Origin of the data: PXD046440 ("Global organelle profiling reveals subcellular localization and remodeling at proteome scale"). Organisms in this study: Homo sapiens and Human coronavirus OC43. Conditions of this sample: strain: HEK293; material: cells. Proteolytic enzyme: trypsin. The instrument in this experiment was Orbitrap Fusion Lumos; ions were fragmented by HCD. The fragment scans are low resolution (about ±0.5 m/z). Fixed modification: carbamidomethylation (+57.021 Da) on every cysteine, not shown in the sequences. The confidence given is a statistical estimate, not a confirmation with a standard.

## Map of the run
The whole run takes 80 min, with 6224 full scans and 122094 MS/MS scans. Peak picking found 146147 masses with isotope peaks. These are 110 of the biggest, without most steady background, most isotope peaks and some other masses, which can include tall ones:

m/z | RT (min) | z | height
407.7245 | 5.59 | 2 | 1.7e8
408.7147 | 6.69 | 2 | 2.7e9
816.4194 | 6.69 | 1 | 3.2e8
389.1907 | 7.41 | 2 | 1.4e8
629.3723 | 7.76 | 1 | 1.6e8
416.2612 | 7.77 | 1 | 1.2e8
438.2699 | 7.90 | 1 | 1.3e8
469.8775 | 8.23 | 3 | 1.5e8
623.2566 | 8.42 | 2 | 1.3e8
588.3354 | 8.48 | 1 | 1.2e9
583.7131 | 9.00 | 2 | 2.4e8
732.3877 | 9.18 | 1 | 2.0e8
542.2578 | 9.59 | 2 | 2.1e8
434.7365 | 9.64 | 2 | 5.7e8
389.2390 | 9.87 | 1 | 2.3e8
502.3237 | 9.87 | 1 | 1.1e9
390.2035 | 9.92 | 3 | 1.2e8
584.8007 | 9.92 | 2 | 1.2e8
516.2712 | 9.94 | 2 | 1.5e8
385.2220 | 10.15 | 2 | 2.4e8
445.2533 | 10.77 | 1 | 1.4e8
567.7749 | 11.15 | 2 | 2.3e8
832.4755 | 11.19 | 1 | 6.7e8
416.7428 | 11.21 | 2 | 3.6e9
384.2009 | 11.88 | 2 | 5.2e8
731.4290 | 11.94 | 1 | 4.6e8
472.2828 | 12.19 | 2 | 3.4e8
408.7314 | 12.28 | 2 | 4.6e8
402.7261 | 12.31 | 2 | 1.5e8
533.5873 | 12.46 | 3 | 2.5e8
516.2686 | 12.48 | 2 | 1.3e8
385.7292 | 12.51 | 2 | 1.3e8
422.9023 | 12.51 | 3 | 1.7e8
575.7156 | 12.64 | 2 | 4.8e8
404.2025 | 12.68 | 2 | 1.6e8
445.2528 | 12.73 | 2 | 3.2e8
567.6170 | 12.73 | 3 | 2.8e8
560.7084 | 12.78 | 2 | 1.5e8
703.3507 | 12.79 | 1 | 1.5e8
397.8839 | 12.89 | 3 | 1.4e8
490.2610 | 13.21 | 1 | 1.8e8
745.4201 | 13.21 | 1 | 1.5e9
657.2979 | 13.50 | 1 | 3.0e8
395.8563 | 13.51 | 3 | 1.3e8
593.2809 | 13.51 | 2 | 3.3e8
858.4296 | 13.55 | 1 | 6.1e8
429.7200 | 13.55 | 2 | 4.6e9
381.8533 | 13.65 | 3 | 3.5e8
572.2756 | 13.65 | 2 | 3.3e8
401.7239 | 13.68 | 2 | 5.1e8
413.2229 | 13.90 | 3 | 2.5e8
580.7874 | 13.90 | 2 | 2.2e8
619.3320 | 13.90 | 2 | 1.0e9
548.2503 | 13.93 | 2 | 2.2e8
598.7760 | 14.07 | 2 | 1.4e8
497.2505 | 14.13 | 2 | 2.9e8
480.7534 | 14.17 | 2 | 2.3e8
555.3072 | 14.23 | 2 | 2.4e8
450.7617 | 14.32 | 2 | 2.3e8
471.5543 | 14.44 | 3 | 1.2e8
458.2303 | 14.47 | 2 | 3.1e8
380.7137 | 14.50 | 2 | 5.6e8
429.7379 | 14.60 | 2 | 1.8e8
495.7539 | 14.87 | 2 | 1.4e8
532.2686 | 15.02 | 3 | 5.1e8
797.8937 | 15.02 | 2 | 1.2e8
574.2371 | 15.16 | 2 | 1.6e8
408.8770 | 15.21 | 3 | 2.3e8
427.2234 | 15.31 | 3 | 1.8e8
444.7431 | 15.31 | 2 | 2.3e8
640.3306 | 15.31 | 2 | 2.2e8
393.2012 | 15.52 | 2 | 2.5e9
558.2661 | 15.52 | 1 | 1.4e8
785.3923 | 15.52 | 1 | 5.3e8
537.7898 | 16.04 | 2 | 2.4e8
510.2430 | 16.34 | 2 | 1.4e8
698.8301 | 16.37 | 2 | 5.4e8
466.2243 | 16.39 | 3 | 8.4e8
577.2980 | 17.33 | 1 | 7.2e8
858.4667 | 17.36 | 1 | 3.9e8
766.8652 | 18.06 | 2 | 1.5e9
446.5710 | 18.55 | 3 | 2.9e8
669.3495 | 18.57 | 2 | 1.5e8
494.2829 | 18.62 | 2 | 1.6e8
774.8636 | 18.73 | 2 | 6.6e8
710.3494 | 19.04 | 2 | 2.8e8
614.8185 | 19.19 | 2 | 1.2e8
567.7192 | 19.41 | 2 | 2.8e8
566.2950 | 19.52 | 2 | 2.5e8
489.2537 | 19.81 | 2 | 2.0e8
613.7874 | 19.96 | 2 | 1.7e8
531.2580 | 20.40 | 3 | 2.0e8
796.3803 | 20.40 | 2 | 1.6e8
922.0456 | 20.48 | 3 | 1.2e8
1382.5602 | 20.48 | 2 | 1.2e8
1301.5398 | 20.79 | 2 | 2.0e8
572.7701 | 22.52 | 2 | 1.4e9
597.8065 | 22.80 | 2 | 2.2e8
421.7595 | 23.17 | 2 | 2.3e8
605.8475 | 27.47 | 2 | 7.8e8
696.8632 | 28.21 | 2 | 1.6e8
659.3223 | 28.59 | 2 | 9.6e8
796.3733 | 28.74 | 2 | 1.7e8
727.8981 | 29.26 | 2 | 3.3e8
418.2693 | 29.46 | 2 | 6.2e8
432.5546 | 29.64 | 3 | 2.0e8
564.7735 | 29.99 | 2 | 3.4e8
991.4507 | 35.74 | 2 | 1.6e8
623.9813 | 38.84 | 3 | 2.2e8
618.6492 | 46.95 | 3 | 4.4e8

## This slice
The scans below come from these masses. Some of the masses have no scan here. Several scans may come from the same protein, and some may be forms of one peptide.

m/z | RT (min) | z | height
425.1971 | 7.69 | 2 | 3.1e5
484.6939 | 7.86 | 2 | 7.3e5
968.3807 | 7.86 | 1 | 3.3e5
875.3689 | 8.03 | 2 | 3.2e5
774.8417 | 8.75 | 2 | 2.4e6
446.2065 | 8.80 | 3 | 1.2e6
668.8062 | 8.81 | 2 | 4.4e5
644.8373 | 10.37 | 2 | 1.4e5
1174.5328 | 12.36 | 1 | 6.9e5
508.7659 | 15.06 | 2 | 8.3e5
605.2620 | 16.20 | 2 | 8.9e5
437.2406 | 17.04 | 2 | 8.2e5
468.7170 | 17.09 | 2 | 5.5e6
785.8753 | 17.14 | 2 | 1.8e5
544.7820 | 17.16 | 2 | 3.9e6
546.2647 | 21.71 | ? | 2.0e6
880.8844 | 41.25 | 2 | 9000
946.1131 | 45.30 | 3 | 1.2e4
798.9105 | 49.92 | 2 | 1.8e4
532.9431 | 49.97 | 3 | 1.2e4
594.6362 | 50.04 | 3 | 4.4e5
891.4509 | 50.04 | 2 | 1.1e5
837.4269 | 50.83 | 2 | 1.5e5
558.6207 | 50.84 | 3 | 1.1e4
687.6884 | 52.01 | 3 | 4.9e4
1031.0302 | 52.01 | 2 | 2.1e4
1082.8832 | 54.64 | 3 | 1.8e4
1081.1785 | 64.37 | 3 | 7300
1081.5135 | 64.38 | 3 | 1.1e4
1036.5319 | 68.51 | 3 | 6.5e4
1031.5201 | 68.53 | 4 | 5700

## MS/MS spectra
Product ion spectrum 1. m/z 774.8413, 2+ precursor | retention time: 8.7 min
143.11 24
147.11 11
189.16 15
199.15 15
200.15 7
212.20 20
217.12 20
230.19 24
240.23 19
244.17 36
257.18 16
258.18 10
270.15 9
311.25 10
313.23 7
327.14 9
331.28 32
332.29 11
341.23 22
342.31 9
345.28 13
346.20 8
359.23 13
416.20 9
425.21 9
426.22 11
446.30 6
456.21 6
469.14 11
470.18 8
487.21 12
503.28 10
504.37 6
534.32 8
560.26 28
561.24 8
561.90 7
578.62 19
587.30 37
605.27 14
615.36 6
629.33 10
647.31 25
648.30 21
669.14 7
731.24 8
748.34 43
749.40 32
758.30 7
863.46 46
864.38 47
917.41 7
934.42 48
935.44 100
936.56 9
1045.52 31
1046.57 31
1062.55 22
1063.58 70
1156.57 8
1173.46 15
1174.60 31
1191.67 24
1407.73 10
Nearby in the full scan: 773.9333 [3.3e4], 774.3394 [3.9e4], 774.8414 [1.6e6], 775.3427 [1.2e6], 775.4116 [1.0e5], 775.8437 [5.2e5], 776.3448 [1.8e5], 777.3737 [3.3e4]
Peptide call: AASEQQADTSGGDSPK (prob. 99%)
From: Forkhead box protein K1 (FOXK1, P85037)
Interpreted peaks: 143.11 -> b2; 147.11 -> y1; 212.20 -> b3-H2O; 230.19 -> b3; 244.17 -> y2; 313.23 -> y3-H2O; 331.28 -> y3; 341.23 -> b4-H2O; 359.23 -> b4; 446.30 -> y4; 469.14 -> b5-H2O; 487.21 -> b5; 503.28 -> y5; 560.26 -> y6; 561.24 -> y6 M+1; 587.30 -> a6; 615.36 -> b6; 629.33 -> y7-H2O; 647.31 -> y7; 731.24 -> y8-NH3; 748.34 -> y8; 863.46 -> y9; 917.41 -> y10-NH3; 934.42 -> y10; 1046.57 -> b11; 1062.55 -> y11; 1173.46 -> y12-NH3

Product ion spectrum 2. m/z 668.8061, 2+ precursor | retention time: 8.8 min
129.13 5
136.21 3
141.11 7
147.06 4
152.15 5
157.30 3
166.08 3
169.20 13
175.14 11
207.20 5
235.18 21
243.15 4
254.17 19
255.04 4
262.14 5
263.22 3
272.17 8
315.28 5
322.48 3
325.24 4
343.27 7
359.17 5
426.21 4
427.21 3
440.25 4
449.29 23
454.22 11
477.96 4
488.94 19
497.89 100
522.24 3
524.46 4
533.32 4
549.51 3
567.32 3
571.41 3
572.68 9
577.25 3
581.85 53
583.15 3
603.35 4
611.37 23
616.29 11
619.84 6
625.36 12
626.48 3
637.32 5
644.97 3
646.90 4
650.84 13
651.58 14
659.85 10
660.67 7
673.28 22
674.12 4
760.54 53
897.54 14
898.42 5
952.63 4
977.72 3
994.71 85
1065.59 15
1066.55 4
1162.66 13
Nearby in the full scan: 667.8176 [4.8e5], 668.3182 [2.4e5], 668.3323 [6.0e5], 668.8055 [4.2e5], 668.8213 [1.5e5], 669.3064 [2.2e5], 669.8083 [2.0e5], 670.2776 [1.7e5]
Peptide call: SSPAPHSGPCPSR (prob. 99%)
From: Proline-rich protein 5 (PRR5, P85299)
Interpreted peaks: 147.06 -> a2; 175.14 -> b2 or y1; 254.17 -> b3-H2O; 262.14 -> y2; 272.17 -> b3; 315.28 -> a4; 325.24 -> b4-H2O; 343.27 -> b4; 359.17 -> y3; 440.25 -> b5; 449.29 -> y8²⁺; 488.94 -> y9-H2O²⁺; 497.89 -> y9²⁺; 533.32 -> y10²⁺; 577.25 -> b6; 581.85 -> y11²⁺ or b12²⁺; 616.29 -> y5; 625.36 -> y12²⁺; 659.85 -> p-H2O²⁺; 673.28 -> y6; 674.12 -> y6 M+1; 760.54 -> y7; 897.54 -> y8; 898.42 -> y8 M+1; 994.71 -> y9; 1065.59 -> y10; 1066.55 -> y10 M+1; 1162.66 -> y11 or b12

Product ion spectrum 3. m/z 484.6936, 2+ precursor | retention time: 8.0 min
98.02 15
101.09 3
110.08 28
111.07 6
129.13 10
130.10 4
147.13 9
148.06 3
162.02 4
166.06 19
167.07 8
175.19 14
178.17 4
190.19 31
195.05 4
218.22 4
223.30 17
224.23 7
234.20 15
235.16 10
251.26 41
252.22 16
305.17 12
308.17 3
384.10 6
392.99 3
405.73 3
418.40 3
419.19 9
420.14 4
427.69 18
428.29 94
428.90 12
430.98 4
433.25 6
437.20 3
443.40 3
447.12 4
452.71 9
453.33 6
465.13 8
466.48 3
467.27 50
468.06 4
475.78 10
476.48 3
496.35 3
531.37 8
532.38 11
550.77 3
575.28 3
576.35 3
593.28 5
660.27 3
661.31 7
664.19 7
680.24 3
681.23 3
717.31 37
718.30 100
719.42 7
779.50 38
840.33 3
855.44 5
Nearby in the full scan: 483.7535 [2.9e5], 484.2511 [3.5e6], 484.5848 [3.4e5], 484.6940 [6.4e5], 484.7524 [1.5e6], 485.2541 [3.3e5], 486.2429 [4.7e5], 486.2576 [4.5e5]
Peptide call: (+42.01)-M(+15.99)DAQCSAK (prob. 90%)
From: Choline-phosphate cytidylyltransferase A (PCYT1A, P49585)
Interpreted peaks: 129.13 -> y1-H2O; 147.13 -> y1; 162.02 -> a1; 190.19 -> b1; 218.22 -> y2; 305.17 -> b2 or y3; 475.78 -> p-H2O²⁺; 575.28 -> y5-H2O; 593.28 -> y5; 779.50 -> y7

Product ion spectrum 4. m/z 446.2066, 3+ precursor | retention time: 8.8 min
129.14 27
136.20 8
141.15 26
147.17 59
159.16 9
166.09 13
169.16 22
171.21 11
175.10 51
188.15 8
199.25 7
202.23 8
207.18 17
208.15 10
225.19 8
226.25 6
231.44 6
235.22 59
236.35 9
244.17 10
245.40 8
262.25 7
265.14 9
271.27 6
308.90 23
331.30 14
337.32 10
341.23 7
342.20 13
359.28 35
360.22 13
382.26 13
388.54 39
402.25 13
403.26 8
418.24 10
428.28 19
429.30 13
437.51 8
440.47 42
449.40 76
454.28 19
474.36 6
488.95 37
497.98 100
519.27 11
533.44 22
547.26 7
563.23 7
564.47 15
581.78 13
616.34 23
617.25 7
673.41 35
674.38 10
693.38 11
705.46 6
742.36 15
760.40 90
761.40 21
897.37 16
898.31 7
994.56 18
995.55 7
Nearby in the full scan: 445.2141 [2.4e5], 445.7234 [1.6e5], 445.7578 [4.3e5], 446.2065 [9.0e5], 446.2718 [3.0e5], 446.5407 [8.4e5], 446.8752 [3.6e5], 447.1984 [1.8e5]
The same neutral mass as scan 2, in a different charge state and at about the same time. Shared peaks include that scan's y5, y6, y7, y8, y8²⁺, y9, y9²⁺ and y10²⁺.
Peptide call: SSPAPHSGPCPSR (prob. 99%)
From: Proline-rich protein 5 (PRR5, P85299)
Interpreted peaks: 147.17 -> a2; 175.10 -> b2 or y1; 244.17 -> a3 or y2-H2O; 262.25 -> y2; 308.90 -> y5²⁺; 337.32 -> y6²⁺; 341.23 -> y3-H2O; 342.20 -> y3-NH3; 359.28 -> y3; 388.54 -> y11³⁺; 440.47 -> p-H2O³⁺; 449.40 -> y8²⁺; 488.95 -> y9-H2O²⁺; 497.98 -> y9²⁺; 519.27 -> y4; 533.44 -> y10²⁺; 581.78 -> y11²⁺ or b12²⁺; 616.34 -> y5; 617.25 -> y5 M+1; 673.41 -> y6; 674.38 -> y6 M+1; 742.36 -> y7-H2O; 760.40 -> y7; 761.40 -> y7 M+1; 897.37 -> y8; 898.31 -> y8 M+1; 994.56 -> y9; 995.55 -> y9 M+1

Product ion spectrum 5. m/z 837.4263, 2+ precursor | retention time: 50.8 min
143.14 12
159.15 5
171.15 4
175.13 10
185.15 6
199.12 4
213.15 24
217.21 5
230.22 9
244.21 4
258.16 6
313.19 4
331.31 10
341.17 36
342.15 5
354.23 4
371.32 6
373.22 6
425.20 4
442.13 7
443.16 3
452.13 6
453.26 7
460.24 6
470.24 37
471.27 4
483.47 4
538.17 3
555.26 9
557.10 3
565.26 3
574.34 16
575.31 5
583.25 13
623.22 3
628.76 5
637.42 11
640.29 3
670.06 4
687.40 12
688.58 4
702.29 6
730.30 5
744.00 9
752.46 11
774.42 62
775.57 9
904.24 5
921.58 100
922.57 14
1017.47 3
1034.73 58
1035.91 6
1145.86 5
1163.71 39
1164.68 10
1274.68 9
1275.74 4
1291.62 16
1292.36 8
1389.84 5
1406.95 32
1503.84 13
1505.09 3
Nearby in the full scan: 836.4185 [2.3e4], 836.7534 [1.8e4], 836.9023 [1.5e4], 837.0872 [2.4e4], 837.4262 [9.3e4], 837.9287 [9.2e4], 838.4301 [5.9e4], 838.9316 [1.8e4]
Peptide call: GLPDQELFSLNEGVR (prob. 99%)
From: Proline-rich protein 5 (PRR5, P85299)
Interpreted peaks: 143.14 -> a2; 171.15 -> b2; 175.13 -> y1; 313.19 -> y3-H2O; 331.31 -> y3; 460.24 -> y4; 483.47 -> a5; 574.34 -> y5; 575.31 -> y5 M+1; 623.22 -> b6-NH3; 637.42 -> y11-H2O²⁺; 640.29 -> b6; 687.40 -> y6; 688.58 -> y6 M+1; 752.46 -> y13²⁺; 774.42 -> y7; 775.57 -> y7 M+1; 921.58 -> y8; 922.57 -> y8 M+1; 1034.73 -> y9; 1035.91 -> y9 M+1; 1145.86 -> y10-H2O; 1163.71 -> y10; 1164.68 -> y10 M+1; 1274.68 -> y11-NH3; 1275.74 -> y11-NH3 M+1; 1291.62 -> y11; 1389.84 -> y12-NH3; 1406.95 -> y12; 1503.84 -> y13

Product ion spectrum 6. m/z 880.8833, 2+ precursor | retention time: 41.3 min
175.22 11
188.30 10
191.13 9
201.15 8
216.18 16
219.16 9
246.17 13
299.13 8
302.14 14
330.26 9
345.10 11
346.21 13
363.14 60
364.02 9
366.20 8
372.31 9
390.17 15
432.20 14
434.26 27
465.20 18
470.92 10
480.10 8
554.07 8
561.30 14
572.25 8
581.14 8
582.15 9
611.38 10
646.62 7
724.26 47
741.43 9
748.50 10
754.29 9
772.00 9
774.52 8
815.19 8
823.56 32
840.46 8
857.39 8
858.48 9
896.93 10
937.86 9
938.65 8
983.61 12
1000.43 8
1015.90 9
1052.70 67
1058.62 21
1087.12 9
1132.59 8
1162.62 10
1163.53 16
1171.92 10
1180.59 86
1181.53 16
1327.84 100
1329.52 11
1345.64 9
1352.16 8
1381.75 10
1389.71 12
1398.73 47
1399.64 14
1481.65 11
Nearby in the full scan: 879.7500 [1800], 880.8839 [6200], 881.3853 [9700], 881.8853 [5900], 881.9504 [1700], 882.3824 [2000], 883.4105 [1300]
Peptide call: NTM(+15.99)AFQNDVYEWAR (prob. 99%)
From: Stearoyl-CoA desaturase (SCD, O00767)
Interpreted peaks: 175.22 -> y1; 188.30 -> a2; 216.18 -> b2; 246.17 -> y2; 345.10 -> b3-H2O; 346.21 -> b3-NH3; 363.14 -> b3; 364.02 -> b3 M+1; 432.20 -> y3; 434.26 -> b4; 561.30 -> y4; 581.14 -> b5; 724.26 -> y5; 815.19 -> y13-H2O²⁺; 823.56 -> y6; 1052.70 -> y8; 1162.62 -> y9-H2O; 1163.53 -> y9-NH3; 1180.59 -> y9; 1181.53 -> y9 M+1; 1327.84 -> y10; 1329.52 -> b11; 1381.75 -> y11-NH3; 1398.73 -> y11; 1399.64 -> y11 M+1

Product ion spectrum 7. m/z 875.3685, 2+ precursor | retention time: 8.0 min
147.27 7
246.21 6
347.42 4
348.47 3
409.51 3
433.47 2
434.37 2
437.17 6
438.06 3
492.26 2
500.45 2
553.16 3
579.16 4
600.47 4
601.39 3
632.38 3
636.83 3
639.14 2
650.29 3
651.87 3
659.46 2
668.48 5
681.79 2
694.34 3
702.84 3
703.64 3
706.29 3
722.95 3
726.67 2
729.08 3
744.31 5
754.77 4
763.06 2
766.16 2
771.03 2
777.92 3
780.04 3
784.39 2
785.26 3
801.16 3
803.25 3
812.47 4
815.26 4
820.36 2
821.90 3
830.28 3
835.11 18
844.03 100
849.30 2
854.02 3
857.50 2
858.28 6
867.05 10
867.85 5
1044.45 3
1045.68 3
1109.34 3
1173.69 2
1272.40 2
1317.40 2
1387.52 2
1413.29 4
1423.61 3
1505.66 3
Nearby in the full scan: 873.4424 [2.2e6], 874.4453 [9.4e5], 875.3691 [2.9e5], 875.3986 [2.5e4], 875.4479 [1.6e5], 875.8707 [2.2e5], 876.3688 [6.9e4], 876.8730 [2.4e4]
Peptide call: no reliable match

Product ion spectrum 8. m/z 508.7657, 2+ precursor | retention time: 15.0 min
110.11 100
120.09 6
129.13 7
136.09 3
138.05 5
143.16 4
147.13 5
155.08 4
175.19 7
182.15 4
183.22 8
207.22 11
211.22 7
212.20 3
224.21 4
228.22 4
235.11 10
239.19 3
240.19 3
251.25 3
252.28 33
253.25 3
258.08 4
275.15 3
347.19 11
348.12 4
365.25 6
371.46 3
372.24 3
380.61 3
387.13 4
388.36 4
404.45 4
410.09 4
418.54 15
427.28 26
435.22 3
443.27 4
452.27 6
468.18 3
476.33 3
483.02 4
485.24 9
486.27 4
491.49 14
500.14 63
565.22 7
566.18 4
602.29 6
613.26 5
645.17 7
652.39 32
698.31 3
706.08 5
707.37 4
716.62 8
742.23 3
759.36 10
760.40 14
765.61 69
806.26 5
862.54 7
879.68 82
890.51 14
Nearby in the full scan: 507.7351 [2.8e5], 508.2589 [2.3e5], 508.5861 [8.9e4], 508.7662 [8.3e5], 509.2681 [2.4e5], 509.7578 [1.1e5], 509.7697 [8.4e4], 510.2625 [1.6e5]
Peptide call: HNLSLNRY (prob. 99%)
From: Forkhead box protein K1 (FOXK1, P85037) (or a close relative)
Interpreted peaks: 136.09 -> imm. Y; 182.15 -> y1; 224.21 -> a2; 235.11 -> b2-NH3; 252.28 -> b2; 347.19 -> b3-H2O; 365.25 -> b3; 418.54 -> b7²⁺; 500.14 -> p-H2O²⁺; 652.39 -> y5; 765.61 -> y6; 862.54 -> y7-NH3; 879.68 -> y7

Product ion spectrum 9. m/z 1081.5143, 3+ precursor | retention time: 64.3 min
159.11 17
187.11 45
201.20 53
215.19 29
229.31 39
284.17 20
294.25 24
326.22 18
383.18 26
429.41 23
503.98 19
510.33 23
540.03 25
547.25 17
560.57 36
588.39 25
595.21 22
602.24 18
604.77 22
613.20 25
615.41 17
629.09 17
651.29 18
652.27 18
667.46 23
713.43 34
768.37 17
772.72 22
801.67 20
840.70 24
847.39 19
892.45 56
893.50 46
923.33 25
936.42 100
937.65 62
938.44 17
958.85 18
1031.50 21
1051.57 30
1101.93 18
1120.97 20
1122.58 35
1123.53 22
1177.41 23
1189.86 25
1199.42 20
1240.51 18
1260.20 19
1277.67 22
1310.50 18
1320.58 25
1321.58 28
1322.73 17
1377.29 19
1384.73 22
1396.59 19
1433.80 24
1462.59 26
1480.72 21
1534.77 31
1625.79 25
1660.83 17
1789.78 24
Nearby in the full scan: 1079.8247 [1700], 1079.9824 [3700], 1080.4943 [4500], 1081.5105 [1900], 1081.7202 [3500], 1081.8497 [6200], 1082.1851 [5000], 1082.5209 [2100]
Peptide call: IDPLTLDGLHMLNDPDM(+15.99)VLADPATEDTFR at M+1 (prob. 75%); else IDPLTLDGLHMLN(+0.98)DPDM(+15.99)VLADPATEDTFR (prob. 10%)
From: CREB-regulated transcription coactivator 1 (CRTC1, Q6UUV9)
Interpreted peaks for the first candidate: 201.20 -> a2; 229.31 -> b2; 326.22 -> b3; 667.46 -> y5; 768.37 -> y6 or b7; 847.39 -> y15²⁺; 936.42 -> y8; 1051.57 -> y9; 1122.58 -> y10; 1123.53 -> y10 M+1; 1433.80 -> b13

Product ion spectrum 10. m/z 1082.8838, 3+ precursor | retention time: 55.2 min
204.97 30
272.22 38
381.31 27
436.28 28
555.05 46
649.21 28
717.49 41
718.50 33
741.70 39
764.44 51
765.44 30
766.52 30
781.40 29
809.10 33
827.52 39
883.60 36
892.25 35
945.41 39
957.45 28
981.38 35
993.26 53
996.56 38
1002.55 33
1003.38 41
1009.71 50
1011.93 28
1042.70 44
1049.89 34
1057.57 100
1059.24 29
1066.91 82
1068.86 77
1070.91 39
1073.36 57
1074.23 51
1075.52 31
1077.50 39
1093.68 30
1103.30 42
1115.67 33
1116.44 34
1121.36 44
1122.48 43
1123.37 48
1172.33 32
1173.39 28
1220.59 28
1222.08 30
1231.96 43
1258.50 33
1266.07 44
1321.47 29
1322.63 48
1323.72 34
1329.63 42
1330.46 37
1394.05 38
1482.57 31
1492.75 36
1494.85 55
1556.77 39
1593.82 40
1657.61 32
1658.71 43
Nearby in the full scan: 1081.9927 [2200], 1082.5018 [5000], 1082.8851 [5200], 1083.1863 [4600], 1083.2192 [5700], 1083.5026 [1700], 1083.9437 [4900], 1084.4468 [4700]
Peptide call: TAVIDHHN(+0.98)YDISDLGQHTLIVADTENLLK (prob. 20%); else TAVIDHHNYDISDLGQHTLIVADTENLLK at M+1 (prob. 15%); else TAVIDHHNYDISDLGQ(+0.98)HTLIVADTENLLK (prob. 10%)
From: Dolichyl-diphosphooligosaccharide--protein glycosyltransferase 48 kDa subunit (DDOST, P39656), if the peptide is right
Interpreted peaks for the first candidate: 272.22 -> b3; 436.28 -> b8-H2O²⁺; 717.49 -> y6; 1002.55 -> y9; 1066.91 -> b19²⁺; 1115.67 -> y10; 1123.37 -> b20²⁺; 1266.07 -> b23²⁺; 1329.63 -> y12; 1330.46 -> y12 M+1; 1482.57 -> b13

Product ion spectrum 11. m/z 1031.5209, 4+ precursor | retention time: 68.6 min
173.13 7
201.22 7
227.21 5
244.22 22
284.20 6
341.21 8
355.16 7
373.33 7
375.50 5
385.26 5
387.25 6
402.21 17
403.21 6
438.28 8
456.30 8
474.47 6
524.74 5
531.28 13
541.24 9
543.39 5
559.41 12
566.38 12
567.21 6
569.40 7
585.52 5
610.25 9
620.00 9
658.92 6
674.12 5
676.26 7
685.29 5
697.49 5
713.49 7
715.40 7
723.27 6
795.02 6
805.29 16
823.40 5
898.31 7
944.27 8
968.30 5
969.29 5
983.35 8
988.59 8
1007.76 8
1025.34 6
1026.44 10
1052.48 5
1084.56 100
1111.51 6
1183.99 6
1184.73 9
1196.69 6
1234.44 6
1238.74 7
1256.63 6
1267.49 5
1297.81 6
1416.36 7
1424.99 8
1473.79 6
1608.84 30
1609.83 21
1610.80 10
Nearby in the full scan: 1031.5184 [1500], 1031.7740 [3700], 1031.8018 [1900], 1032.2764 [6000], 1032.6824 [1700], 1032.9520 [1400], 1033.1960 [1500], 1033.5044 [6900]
Peptide call: TVSSVLQSGFYSLSSLVTVPSSTWPSQ(+0.98)TVICNVAHPASK (prob. 50%); else TVSSVLQSGFYSLSSLVTVPSSTWPSQTVICN(+0.98)VAHPASK (prob. 10%)
Interpreted peaks for the first candidate: 173.13 -> a2; 201.22 -> b2; 355.16 -> y7²⁺; 385.26 -> y4-NH3; 402.21 -> y4; 403.21 -> y4 M+1; 456.30 -> b5-H2O; 559.41 -> a6; 569.40 -> b6-H2O; 610.25 -> y6; 697.49 -> b7-H2O; 713.49 -> y13²⁺; 715.40 -> b7; 805.29 -> y15²⁺ or y8-H2O; 823.40 -> y8; 983.35 -> y9; 988.59 -> b10-H2O; 1084.56 -> y20²⁺; 1184.73 -> y22²⁺; 1234.44 -> y23²⁺; 1256.63 -> b12

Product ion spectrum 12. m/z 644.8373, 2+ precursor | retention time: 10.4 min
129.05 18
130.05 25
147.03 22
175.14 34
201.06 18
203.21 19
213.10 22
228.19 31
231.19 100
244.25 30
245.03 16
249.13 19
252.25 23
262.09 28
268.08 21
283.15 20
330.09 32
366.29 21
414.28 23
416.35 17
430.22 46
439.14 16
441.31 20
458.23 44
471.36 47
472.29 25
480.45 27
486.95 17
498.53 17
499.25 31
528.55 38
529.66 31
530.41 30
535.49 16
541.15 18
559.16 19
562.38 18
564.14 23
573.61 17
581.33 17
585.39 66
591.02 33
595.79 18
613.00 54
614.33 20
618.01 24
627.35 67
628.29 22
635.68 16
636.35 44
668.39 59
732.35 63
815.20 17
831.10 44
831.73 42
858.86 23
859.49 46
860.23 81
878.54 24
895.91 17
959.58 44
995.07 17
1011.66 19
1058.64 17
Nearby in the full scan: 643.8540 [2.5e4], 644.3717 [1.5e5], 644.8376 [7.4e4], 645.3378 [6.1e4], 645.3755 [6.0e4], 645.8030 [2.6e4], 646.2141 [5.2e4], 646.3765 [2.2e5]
Peptide call: TEVQVM(+15.99)GGARPK (prob. 99%)
From: G-protein coupled receptor-associated sorting protein 2 (GPRASP2, Q96D09)
Interpreted peaks: 130.05 -> y1-NH3; 147.03 -> y1; 203.21 -> a2; 213.10 -> b2-H2O; 231.19 -> b2; 244.25 -> y2; 330.09 -> b3; 416.35 -> y8²⁺; 441.31 -> b4-NH3; 458.23 -> b4; 471.36 -> y4; 480.45 -> y9²⁺; 528.55 -> y5; 585.39 -> y6; 732.35 -> y7; 831.73 -> y8; 959.58 -> y9; 1058.64 -> y10

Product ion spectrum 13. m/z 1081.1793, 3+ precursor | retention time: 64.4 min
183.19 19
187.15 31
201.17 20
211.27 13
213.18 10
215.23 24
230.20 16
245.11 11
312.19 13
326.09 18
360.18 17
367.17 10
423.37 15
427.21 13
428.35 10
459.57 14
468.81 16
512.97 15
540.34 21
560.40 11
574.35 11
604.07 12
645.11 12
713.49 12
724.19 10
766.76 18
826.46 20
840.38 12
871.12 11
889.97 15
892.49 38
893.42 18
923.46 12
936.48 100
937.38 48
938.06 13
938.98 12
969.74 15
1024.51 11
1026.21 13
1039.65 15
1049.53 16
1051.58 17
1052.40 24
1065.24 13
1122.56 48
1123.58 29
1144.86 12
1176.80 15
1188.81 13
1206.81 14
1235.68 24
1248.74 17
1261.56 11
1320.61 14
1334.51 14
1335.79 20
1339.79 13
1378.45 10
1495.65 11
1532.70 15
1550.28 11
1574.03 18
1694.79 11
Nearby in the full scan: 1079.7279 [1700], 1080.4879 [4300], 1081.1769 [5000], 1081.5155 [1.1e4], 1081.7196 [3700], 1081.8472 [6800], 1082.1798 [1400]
Peptide call: IDPLTLDGLHMLNDPDM(+15.99)VLADPATEDTFR (prob. 60%); else IDPLTLDGLHM(+15.99)LNDPDMVLADPATEDTFR (prob. 25%)
From: CREB-regulated transcription coactivator 1 (CRTC1, Q6UUV9)
Interpreted peaks for the first candidate: 201.17 -> a2; 326.09 -> b3; 423.37 -> y3; 468.81 -> y8²⁺; 540.34 -> b5; 604.07 -> b11²⁺; 936.48 -> y8; 937.38 -> y8 M+1; 1051.58 -> y9; 1122.56 -> y10; 1123.58 -> y10 M+1; 1235.68 -> y11

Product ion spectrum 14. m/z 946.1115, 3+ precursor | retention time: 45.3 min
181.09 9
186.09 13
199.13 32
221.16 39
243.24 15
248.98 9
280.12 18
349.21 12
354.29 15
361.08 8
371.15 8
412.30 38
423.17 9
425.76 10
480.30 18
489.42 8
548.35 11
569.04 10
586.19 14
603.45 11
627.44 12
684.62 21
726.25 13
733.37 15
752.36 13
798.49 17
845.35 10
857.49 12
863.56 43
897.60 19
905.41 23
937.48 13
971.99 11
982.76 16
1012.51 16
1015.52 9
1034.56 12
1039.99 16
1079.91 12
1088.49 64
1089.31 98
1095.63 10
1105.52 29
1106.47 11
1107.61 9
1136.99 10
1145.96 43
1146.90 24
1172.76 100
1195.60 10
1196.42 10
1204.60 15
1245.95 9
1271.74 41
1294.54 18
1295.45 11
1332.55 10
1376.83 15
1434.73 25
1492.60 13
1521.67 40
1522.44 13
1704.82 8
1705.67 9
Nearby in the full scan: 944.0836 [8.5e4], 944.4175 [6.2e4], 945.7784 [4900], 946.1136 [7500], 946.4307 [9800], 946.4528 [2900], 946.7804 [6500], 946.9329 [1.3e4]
Peptide call: TFPTVN(+0.98)PSTGEVICQVAEGDKEDVDK (prob. 85%); else TFPTVNPSTGEVICQVAEGDKEDVDK at M+1 (prob. 10%)
From: Aldehyde dehydrogenase, mitochondrial (ALDH2, P05091)
Interpreted peaks for the first candidate: 181.09 -> y3²⁺; 221.16 -> a2; 248.98 -> b2; 361.08 -> y3; 569.04 -> y15³⁺; 726.25 -> y20³⁺; 733.37 -> y6; 845.35 -> b8; 857.49 -> b16-H2O²⁺ or y24-H2O³⁺; 863.56 -> y24³⁺; 905.41 -> y8; 1034.56 -> y9; 1039.99 -> y19²⁺; 1088.49 -> y20²⁺; 1105.52 -> y10; 1106.47 -> y10 M+1; 1145.96 -> y21²⁺; 1195.60 -> y22²⁺; 1204.60 -> y11; 1245.95 -> y23²⁺; 1294.54 -> y24²⁺; 1332.55 -> y12; 1492.60 -> y13; 1704.82 -> y15; 1705.67 -> y15 M+1

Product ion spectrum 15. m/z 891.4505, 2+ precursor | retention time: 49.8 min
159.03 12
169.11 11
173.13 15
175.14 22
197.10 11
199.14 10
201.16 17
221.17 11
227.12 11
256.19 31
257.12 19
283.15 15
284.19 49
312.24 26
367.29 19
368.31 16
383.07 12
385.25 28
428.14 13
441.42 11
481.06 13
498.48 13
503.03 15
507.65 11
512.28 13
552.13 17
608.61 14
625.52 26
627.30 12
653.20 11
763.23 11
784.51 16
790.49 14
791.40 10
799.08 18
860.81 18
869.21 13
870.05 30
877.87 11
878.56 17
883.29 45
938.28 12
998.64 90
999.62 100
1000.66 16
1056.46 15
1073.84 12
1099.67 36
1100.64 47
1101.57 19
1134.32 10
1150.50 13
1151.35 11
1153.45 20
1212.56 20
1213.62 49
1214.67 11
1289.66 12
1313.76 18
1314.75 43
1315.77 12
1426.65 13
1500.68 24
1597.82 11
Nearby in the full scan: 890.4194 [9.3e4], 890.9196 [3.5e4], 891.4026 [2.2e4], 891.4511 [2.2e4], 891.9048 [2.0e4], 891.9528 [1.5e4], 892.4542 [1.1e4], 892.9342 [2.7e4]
Peptide call: NAPWTLTPEFLAEHR (prob. 99%)
From: Choline-phosphate cytidylyltransferase A (PCYT1A, P49585)
Interpreted peaks: 159.03 -> imm. W; 169.11 -> b2-NH3; 175.14 -> y1; 283.15 -> b3; 312.24 -> y2; 441.42 -> y3 or a4; 512.28 -> y4; 625.52 -> y5; 784.51 -> b7; 799.08 -> y13²⁺; 998.64 -> y8; 1099.67 -> y9; 1212.56 -> y10; 1313.76 -> y11

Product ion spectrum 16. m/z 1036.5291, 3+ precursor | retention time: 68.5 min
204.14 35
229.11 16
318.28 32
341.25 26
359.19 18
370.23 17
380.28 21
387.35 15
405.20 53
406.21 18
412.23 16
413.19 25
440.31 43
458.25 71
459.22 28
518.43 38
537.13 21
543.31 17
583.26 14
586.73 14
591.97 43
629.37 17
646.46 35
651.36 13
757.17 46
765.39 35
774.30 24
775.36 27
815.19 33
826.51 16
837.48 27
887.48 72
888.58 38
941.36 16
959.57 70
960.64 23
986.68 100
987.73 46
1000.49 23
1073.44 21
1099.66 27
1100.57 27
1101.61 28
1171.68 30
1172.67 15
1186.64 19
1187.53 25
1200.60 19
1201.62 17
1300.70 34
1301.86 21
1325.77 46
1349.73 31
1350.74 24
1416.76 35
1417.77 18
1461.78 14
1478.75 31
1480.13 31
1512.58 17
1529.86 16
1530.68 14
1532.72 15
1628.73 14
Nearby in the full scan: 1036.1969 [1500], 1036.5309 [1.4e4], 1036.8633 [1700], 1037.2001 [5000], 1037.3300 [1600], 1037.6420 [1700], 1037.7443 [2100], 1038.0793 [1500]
Peptide call: VGETAPPNAYTVTDLVEYSIVIQQLSNGK at M+1 (prob. 50%); else VGETAPPNAYTVTDLVEYSIVIQ(+0.98)QLSNGK (prob. 25%)
From: Dolichyl-diphosphooligosaccharide--protein glycosyltransferase 48 kDa subunit (DDOST, P39656), if the peptide is right
Interpreted peaks for the first candidate: 204.14 -> y2; 318.28 -> y3; 359.19 -> a4; 387.35 -> b4 or y4-H2O; 405.20 -> y4; 406.21 -> y4 M+1; 440.31 -> b5-H2O; 458.25 -> b5; 459.22 -> b5 M+1; 518.43 -> y5; 629.37 -> y6-NH3; 646.46 -> y6; 765.39 -> b15²⁺; 774.30 -> y7; 815.19 -> b16²⁺; 837.48 -> b9; 887.48 -> y8; 888.58 -> y8 M+1; 986.68 -> y9; 987.73 -> y9 M+1; 1000.49 -> b10; 1099.66 -> y10; 1101.61 -> b11; 1186.64 -> y11; 1200.60 -> b12; 1201.62 -> b12 M+1; 1349.73 -> y12; 1350.74 -> y12 M+1; 1416.76 -> b14; 1417.77 -> b14 M+1; 1461.78 -> y13-NH3; 1478.75 -> y13; 1529.86 -> b15; 1530.68 -> b15 M+1; 1628.73 -> b16

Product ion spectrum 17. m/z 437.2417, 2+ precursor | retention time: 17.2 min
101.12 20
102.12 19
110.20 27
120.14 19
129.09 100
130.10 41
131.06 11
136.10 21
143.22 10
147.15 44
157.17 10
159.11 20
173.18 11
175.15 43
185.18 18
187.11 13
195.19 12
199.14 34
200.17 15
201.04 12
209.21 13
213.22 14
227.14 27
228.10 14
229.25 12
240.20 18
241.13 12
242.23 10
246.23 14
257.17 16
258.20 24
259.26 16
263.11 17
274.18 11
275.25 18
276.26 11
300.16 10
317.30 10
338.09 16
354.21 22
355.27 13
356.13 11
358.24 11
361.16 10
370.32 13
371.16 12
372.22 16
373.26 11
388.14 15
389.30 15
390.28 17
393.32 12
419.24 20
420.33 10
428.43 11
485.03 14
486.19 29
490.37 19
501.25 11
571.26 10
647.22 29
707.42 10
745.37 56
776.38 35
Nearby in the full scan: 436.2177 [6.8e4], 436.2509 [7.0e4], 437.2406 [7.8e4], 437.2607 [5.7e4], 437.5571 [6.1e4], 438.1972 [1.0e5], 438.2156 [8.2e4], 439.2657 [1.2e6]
Peptide call: KGANINEK (prob. 50%); else KQNDLQK (prob. 40%)
Interpreted peaks for the first candidate: 101.12 -> a1; 129.09 -> y1-H2O; 147.15 -> y1; 240.20 -> b3-NH3; 257.17 -> b3; 258.20 -> y2-H2O; 354.21 -> b4-NH3; 372.22 -> y3-H2O; 390.28 -> y3; 428.43 -> p-H2O²⁺; 745.37 -> y7

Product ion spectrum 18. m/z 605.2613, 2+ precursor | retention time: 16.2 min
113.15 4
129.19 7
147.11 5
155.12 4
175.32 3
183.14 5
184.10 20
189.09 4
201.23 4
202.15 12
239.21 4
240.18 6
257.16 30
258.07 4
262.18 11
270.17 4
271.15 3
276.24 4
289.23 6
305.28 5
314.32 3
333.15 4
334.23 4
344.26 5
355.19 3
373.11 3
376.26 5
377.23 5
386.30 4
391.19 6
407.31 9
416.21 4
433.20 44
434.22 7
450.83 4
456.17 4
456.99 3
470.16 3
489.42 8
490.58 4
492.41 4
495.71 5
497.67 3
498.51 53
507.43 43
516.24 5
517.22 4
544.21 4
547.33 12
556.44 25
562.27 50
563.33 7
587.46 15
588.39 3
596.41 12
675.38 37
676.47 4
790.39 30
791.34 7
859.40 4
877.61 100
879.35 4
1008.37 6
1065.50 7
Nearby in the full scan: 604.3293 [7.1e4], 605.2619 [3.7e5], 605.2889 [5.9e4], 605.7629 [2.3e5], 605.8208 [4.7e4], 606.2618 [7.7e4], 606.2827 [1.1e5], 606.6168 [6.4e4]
Peptide call: GSGMSDLEGSGGR (prob. 99%)
From: Proline-rich protein 5 (PRR5, P85299)
Interpreted peaks: 184.10 -> b3-H2O; 202.15 -> b3; 289.23 -> y3; 333.15 -> b4; 376.26 -> y4; 416.21 -> y5-NH3; 433.20 -> y5; 434.22 -> y5 M+1; 544.21 -> y6-H2O; 562.27 -> y6; 563.33 -> y6 M+1; 596.41 -> p-H2O²⁺; 675.38 -> y7; 676.47 -> y7 M+1; 790.39 -> y8; 791.34 -> y8 M+1; 859.40 -> y9-H2O; 877.61 -> y9; 1008.37 -> y10; 1065.50 -> y11

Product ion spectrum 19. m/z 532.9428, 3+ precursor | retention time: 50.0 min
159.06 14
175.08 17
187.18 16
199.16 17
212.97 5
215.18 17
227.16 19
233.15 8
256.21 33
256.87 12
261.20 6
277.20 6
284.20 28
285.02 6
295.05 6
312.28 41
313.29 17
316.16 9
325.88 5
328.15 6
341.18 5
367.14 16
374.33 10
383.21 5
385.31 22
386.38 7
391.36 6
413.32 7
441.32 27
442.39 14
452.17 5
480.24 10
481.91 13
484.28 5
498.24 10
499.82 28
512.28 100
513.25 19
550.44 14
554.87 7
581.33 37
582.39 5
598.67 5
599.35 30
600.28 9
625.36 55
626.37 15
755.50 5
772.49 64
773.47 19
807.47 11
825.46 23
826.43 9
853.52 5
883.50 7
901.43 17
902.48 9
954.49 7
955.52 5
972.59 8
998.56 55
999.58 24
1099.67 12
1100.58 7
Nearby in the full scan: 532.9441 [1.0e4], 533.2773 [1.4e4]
Relative to scan 15, the neutral mass is about 185.08 Da lighter. The peaks in common include that scan's y1, y2, y4, y5, y8 and y9. Shifted by that mass: that scan's b7 to 599.35 (b5 here).
Peptide call: PWTLTPEFLAEHR (prob. 99%)
From: Choline-phosphate cytidylyltransferase A (PCYT1A, P49585)
Interpreted peaks: 159.06 -> imm. W; 175.08 -> y1; 256.21 -> a2; 256.87 -> y4²⁺; 284.20 -> b2; 312.28 -> y2; 367.14 -> b3-H2O or y9³⁺; 385.31 -> b3; 386.38 -> b3 M+1; 413.32 -> b7²⁺; 441.32 -> y3; 480.24 -> b4-H2O; 498.24 -> b4; 499.82 -> y8²⁺; 512.28 -> y4; 513.25 -> y4 M+1; 550.44 -> y9²⁺; 581.33 -> b5-H2O; 582.39 -> b5-H2O M+1; 599.35 -> b5; 600.28 -> b5 M+1; 625.36 -> y5; 626.37 -> y5 M+1; 755.50 -> y6-NH3; 772.49 -> y6; 773.47 -> y6 M+1; 807.47 -> b7-H2O; 825.46 -> b7; 826.43 -> b7 M+1; 883.50 -> y7-H2O; 901.43 -> y7; 902.48 -> y7 M+1; 954.49 -> b8-H2O; 972.59 -> b8; 998.56 -> y8; 999.58 -> y8 M+1; 1099.67 -> y9; 1100.58 -> y9 M+1

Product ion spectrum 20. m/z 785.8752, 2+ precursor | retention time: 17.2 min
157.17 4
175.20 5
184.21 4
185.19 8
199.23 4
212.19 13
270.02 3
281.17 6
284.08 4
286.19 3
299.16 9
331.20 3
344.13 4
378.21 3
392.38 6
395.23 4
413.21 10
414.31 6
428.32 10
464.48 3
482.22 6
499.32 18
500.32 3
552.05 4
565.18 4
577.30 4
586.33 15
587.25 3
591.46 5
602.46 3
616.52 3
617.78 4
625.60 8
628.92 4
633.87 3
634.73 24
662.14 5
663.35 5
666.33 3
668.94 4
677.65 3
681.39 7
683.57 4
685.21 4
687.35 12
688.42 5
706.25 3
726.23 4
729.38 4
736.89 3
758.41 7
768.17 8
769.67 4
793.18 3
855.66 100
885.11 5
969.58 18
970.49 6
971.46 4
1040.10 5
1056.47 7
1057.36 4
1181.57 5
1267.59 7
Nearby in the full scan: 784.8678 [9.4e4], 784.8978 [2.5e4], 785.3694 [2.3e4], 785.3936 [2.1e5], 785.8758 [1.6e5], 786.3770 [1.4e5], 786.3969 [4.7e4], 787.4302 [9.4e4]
Peptide call: ESSPNSNPATSPGGIR (prob. 99%)
From: 5'-AMP-activated protein kinase subunit gamma-2 (PRKAG2, Q9UGJ0)
Interpreted peaks: 157.17 -> y1-H2O; 175.20 -> y1; 286.19 -> b3-H2O; 428.32 -> y9²⁺; 482.22 -> y5-NH3; 499.32 -> y5; 500.32 -> y5 M+1; 586.33 -> y6; 587.25 -> y6 M+1; 625.60 -> y13-H2O²⁺; 634.73 -> y13²⁺; 687.35 -> y7; 758.41 -> y8; 855.66 -> y9; 969.58 -> y10; 970.49 -> y10 M+1; 1056.47 -> y11; 1057.36 -> y11 M+1; 1267.59 -> y13

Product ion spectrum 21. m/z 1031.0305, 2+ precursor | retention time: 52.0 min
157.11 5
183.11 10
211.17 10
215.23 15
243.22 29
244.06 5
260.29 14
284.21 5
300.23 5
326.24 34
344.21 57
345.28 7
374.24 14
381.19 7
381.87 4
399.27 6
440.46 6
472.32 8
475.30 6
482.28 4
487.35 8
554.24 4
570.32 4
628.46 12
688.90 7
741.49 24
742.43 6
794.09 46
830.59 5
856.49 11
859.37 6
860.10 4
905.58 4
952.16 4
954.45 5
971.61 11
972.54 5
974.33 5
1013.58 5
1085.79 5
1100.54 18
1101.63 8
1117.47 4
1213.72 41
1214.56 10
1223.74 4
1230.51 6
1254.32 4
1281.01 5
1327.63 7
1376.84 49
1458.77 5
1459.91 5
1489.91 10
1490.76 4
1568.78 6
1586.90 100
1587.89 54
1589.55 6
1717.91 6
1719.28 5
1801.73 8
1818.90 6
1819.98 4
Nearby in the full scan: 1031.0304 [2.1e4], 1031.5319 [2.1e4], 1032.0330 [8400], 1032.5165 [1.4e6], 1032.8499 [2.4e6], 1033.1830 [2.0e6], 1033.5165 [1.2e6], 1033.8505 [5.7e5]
Peptide call: LETMPLYLEDDIRPDIK (prob. 99%)
From: Stearoyl-CoA desaturase (SCD, O00767)
Interpreted peaks: 215.23 -> a2; 243.22 -> b2; 260.29 -> y2; 326.24 -> b3-H2O; 344.21 -> b3; 472.32 -> y4; 475.30 -> b4; 554.24 -> b5-H2O; 628.46 -> y5; 688.90 -> y11²⁺; 741.49 -> y6; 742.43 -> y6 M+1; 794.09 -> y13²⁺; 830.59 -> b7-H2O; 856.49 -> y7; 954.45 -> y8-NH3; 971.61 -> y8; 972.54 -> y8 M+1; 1100.54 -> y9; 1101.63 -> y9 M+1; 1213.72 -> y10; 1214.56 -> y10 M+1; 1376.84 -> y11; 1489.91 -> y12; 1490.76 -> y12 M+1; 1586.90 -> y13; 1587.89 -> y13 M+1; 1717.91 -> y14; 1818.90 -> y15; 1819.98 -> y15 M+1

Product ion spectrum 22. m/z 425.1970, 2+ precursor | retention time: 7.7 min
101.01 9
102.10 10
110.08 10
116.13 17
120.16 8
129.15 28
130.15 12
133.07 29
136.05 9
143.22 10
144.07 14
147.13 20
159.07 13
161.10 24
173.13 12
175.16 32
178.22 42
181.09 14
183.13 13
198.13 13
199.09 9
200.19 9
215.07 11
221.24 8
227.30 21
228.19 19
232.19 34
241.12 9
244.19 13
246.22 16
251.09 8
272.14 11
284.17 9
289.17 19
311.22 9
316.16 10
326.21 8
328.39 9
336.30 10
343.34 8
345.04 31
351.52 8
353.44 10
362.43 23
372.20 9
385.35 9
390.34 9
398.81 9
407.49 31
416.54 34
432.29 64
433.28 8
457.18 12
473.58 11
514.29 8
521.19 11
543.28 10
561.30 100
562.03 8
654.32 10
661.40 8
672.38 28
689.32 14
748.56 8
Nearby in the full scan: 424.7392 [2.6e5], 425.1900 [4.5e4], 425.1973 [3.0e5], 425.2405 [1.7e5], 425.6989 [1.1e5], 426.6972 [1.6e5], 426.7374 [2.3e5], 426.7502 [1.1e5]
Peptide call: CQESLGR (prob. 99%)
From: Synaptotagmin-like protein 4 (SYTL4, Q96C24)
Interpreted peaks: 133.07 -> a1; 175.16 -> y1; 232.19 -> y2; 272.14 -> b2-NH3; 289.17 -> b2; 416.54 -> p-H2O²⁺; 432.29 -> y4; 433.28 -> y4 M+1; 543.28 -> y5-H2O; 561.30 -> y5; 672.38 -> y6-NH3; 689.32 -> y6

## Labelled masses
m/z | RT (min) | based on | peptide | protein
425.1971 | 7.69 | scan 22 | CQESLGR | SYTL4
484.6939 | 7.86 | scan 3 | (+42.01)-M(+15.99)DAQCSAK | PCYT1A
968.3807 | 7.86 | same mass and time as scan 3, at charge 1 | (+42.01)-M(+15.99)DAQCSAK | PCYT1A
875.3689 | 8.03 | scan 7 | unlabelled | -
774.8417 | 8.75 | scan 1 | AASEQQADTSGGDSPK | FOXK1
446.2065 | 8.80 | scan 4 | SSPAPHSGPCPSR | PRR5
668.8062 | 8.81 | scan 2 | SSPAPHSGPCPSR | PRR5
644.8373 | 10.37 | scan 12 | TEVQVM(+15.99)GGARPK | GPRASP2
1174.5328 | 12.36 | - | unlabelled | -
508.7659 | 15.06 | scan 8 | HNLSLNRY | FOXK1 (or a close relative)
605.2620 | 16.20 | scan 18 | GSGMSDLEGSGGR | PRR5
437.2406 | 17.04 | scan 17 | KGANINEK (only a guess) | -
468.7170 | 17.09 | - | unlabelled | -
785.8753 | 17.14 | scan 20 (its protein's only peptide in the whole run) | ESSPNSNPATSPGGIR | PRKAG2 (rests on one peptide)
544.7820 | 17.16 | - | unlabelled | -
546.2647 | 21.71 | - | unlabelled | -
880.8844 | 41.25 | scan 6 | NTM(+15.99)AFQNDVYEWAR | SCD
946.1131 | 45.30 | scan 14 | TFPTVN(+0.98)PSTGEVICQVAEGDKEDVDK (modification uncertain) | ALDH2
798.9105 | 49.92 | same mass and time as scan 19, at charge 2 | PWTLTPEFLAEHR | PCYT1A
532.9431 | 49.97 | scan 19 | PWTLTPEFLAEHR | PCYT1A
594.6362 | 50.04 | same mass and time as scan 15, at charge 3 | NAPWTLTPEFLAEHR | PCYT1A
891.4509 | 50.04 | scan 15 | NAPWTLTPEFLAEHR | PCYT1A
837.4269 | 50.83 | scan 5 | GLPDQELFSLNEGVR | PRR5
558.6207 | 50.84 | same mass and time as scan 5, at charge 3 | GLPDQELFSLNEGVR | PRR5
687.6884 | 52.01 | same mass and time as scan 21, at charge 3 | LETMPLYLEDDIRPDIK | SCD
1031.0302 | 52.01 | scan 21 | LETMPLYLEDDIRPDIK | SCD
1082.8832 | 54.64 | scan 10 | TAVIDHHN(+0.98)YDISDLGQHTLIVADTENLLK (only a guess) | DDOST, if the peptide is right
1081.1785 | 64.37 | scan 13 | IDPLTLDGLHMLNDPDM(+15.99)VLADPATEDTFR (site uncertain) | CRTC1
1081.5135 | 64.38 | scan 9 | IDPLTLDGLHMLNDPDM(+15.99)VLADPATEDTFR at M+1 (uncertain) | CRTC1
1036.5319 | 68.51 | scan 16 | VGETAPPNAYTVTDLVEYSIVIQQLSNGK at M+1 (only a guess) | DDOST, if the peptide is right
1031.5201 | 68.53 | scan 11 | TVSSVLQSGFYSLSSLVTVPSSTWPSQ(+0.98)TVICNVAHPASK (only a guess) | -

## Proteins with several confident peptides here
- Scans 1 and 8: 2 peptides of Forkhead box protein K1 (FOXK1, P85037). These scans cover residues 286-301 and 355-362 of its 733 residues. 1 of the peptides could also come from a close relative.
- Scans 2, 4, 5 and 18: 3 peptides of Proline-rich protein 5 (PRR5, P85299). These scans cover residues 58-72, 309-321 and 372-384 of its 388 residues.
- Scans 3, 15 and 19: 3 peptides of Choline-phosphate cytidylyltransferase A (PCYT1A, P49585). These scans cover residues 1-8 and 148-162 of its 367 residues.
- Scans 6 and 21: 2 peptides of Stearoyl-CoA desaturase (SCD, O00767). These scans cover residues 35-51 and 142-155 of its 359 residues.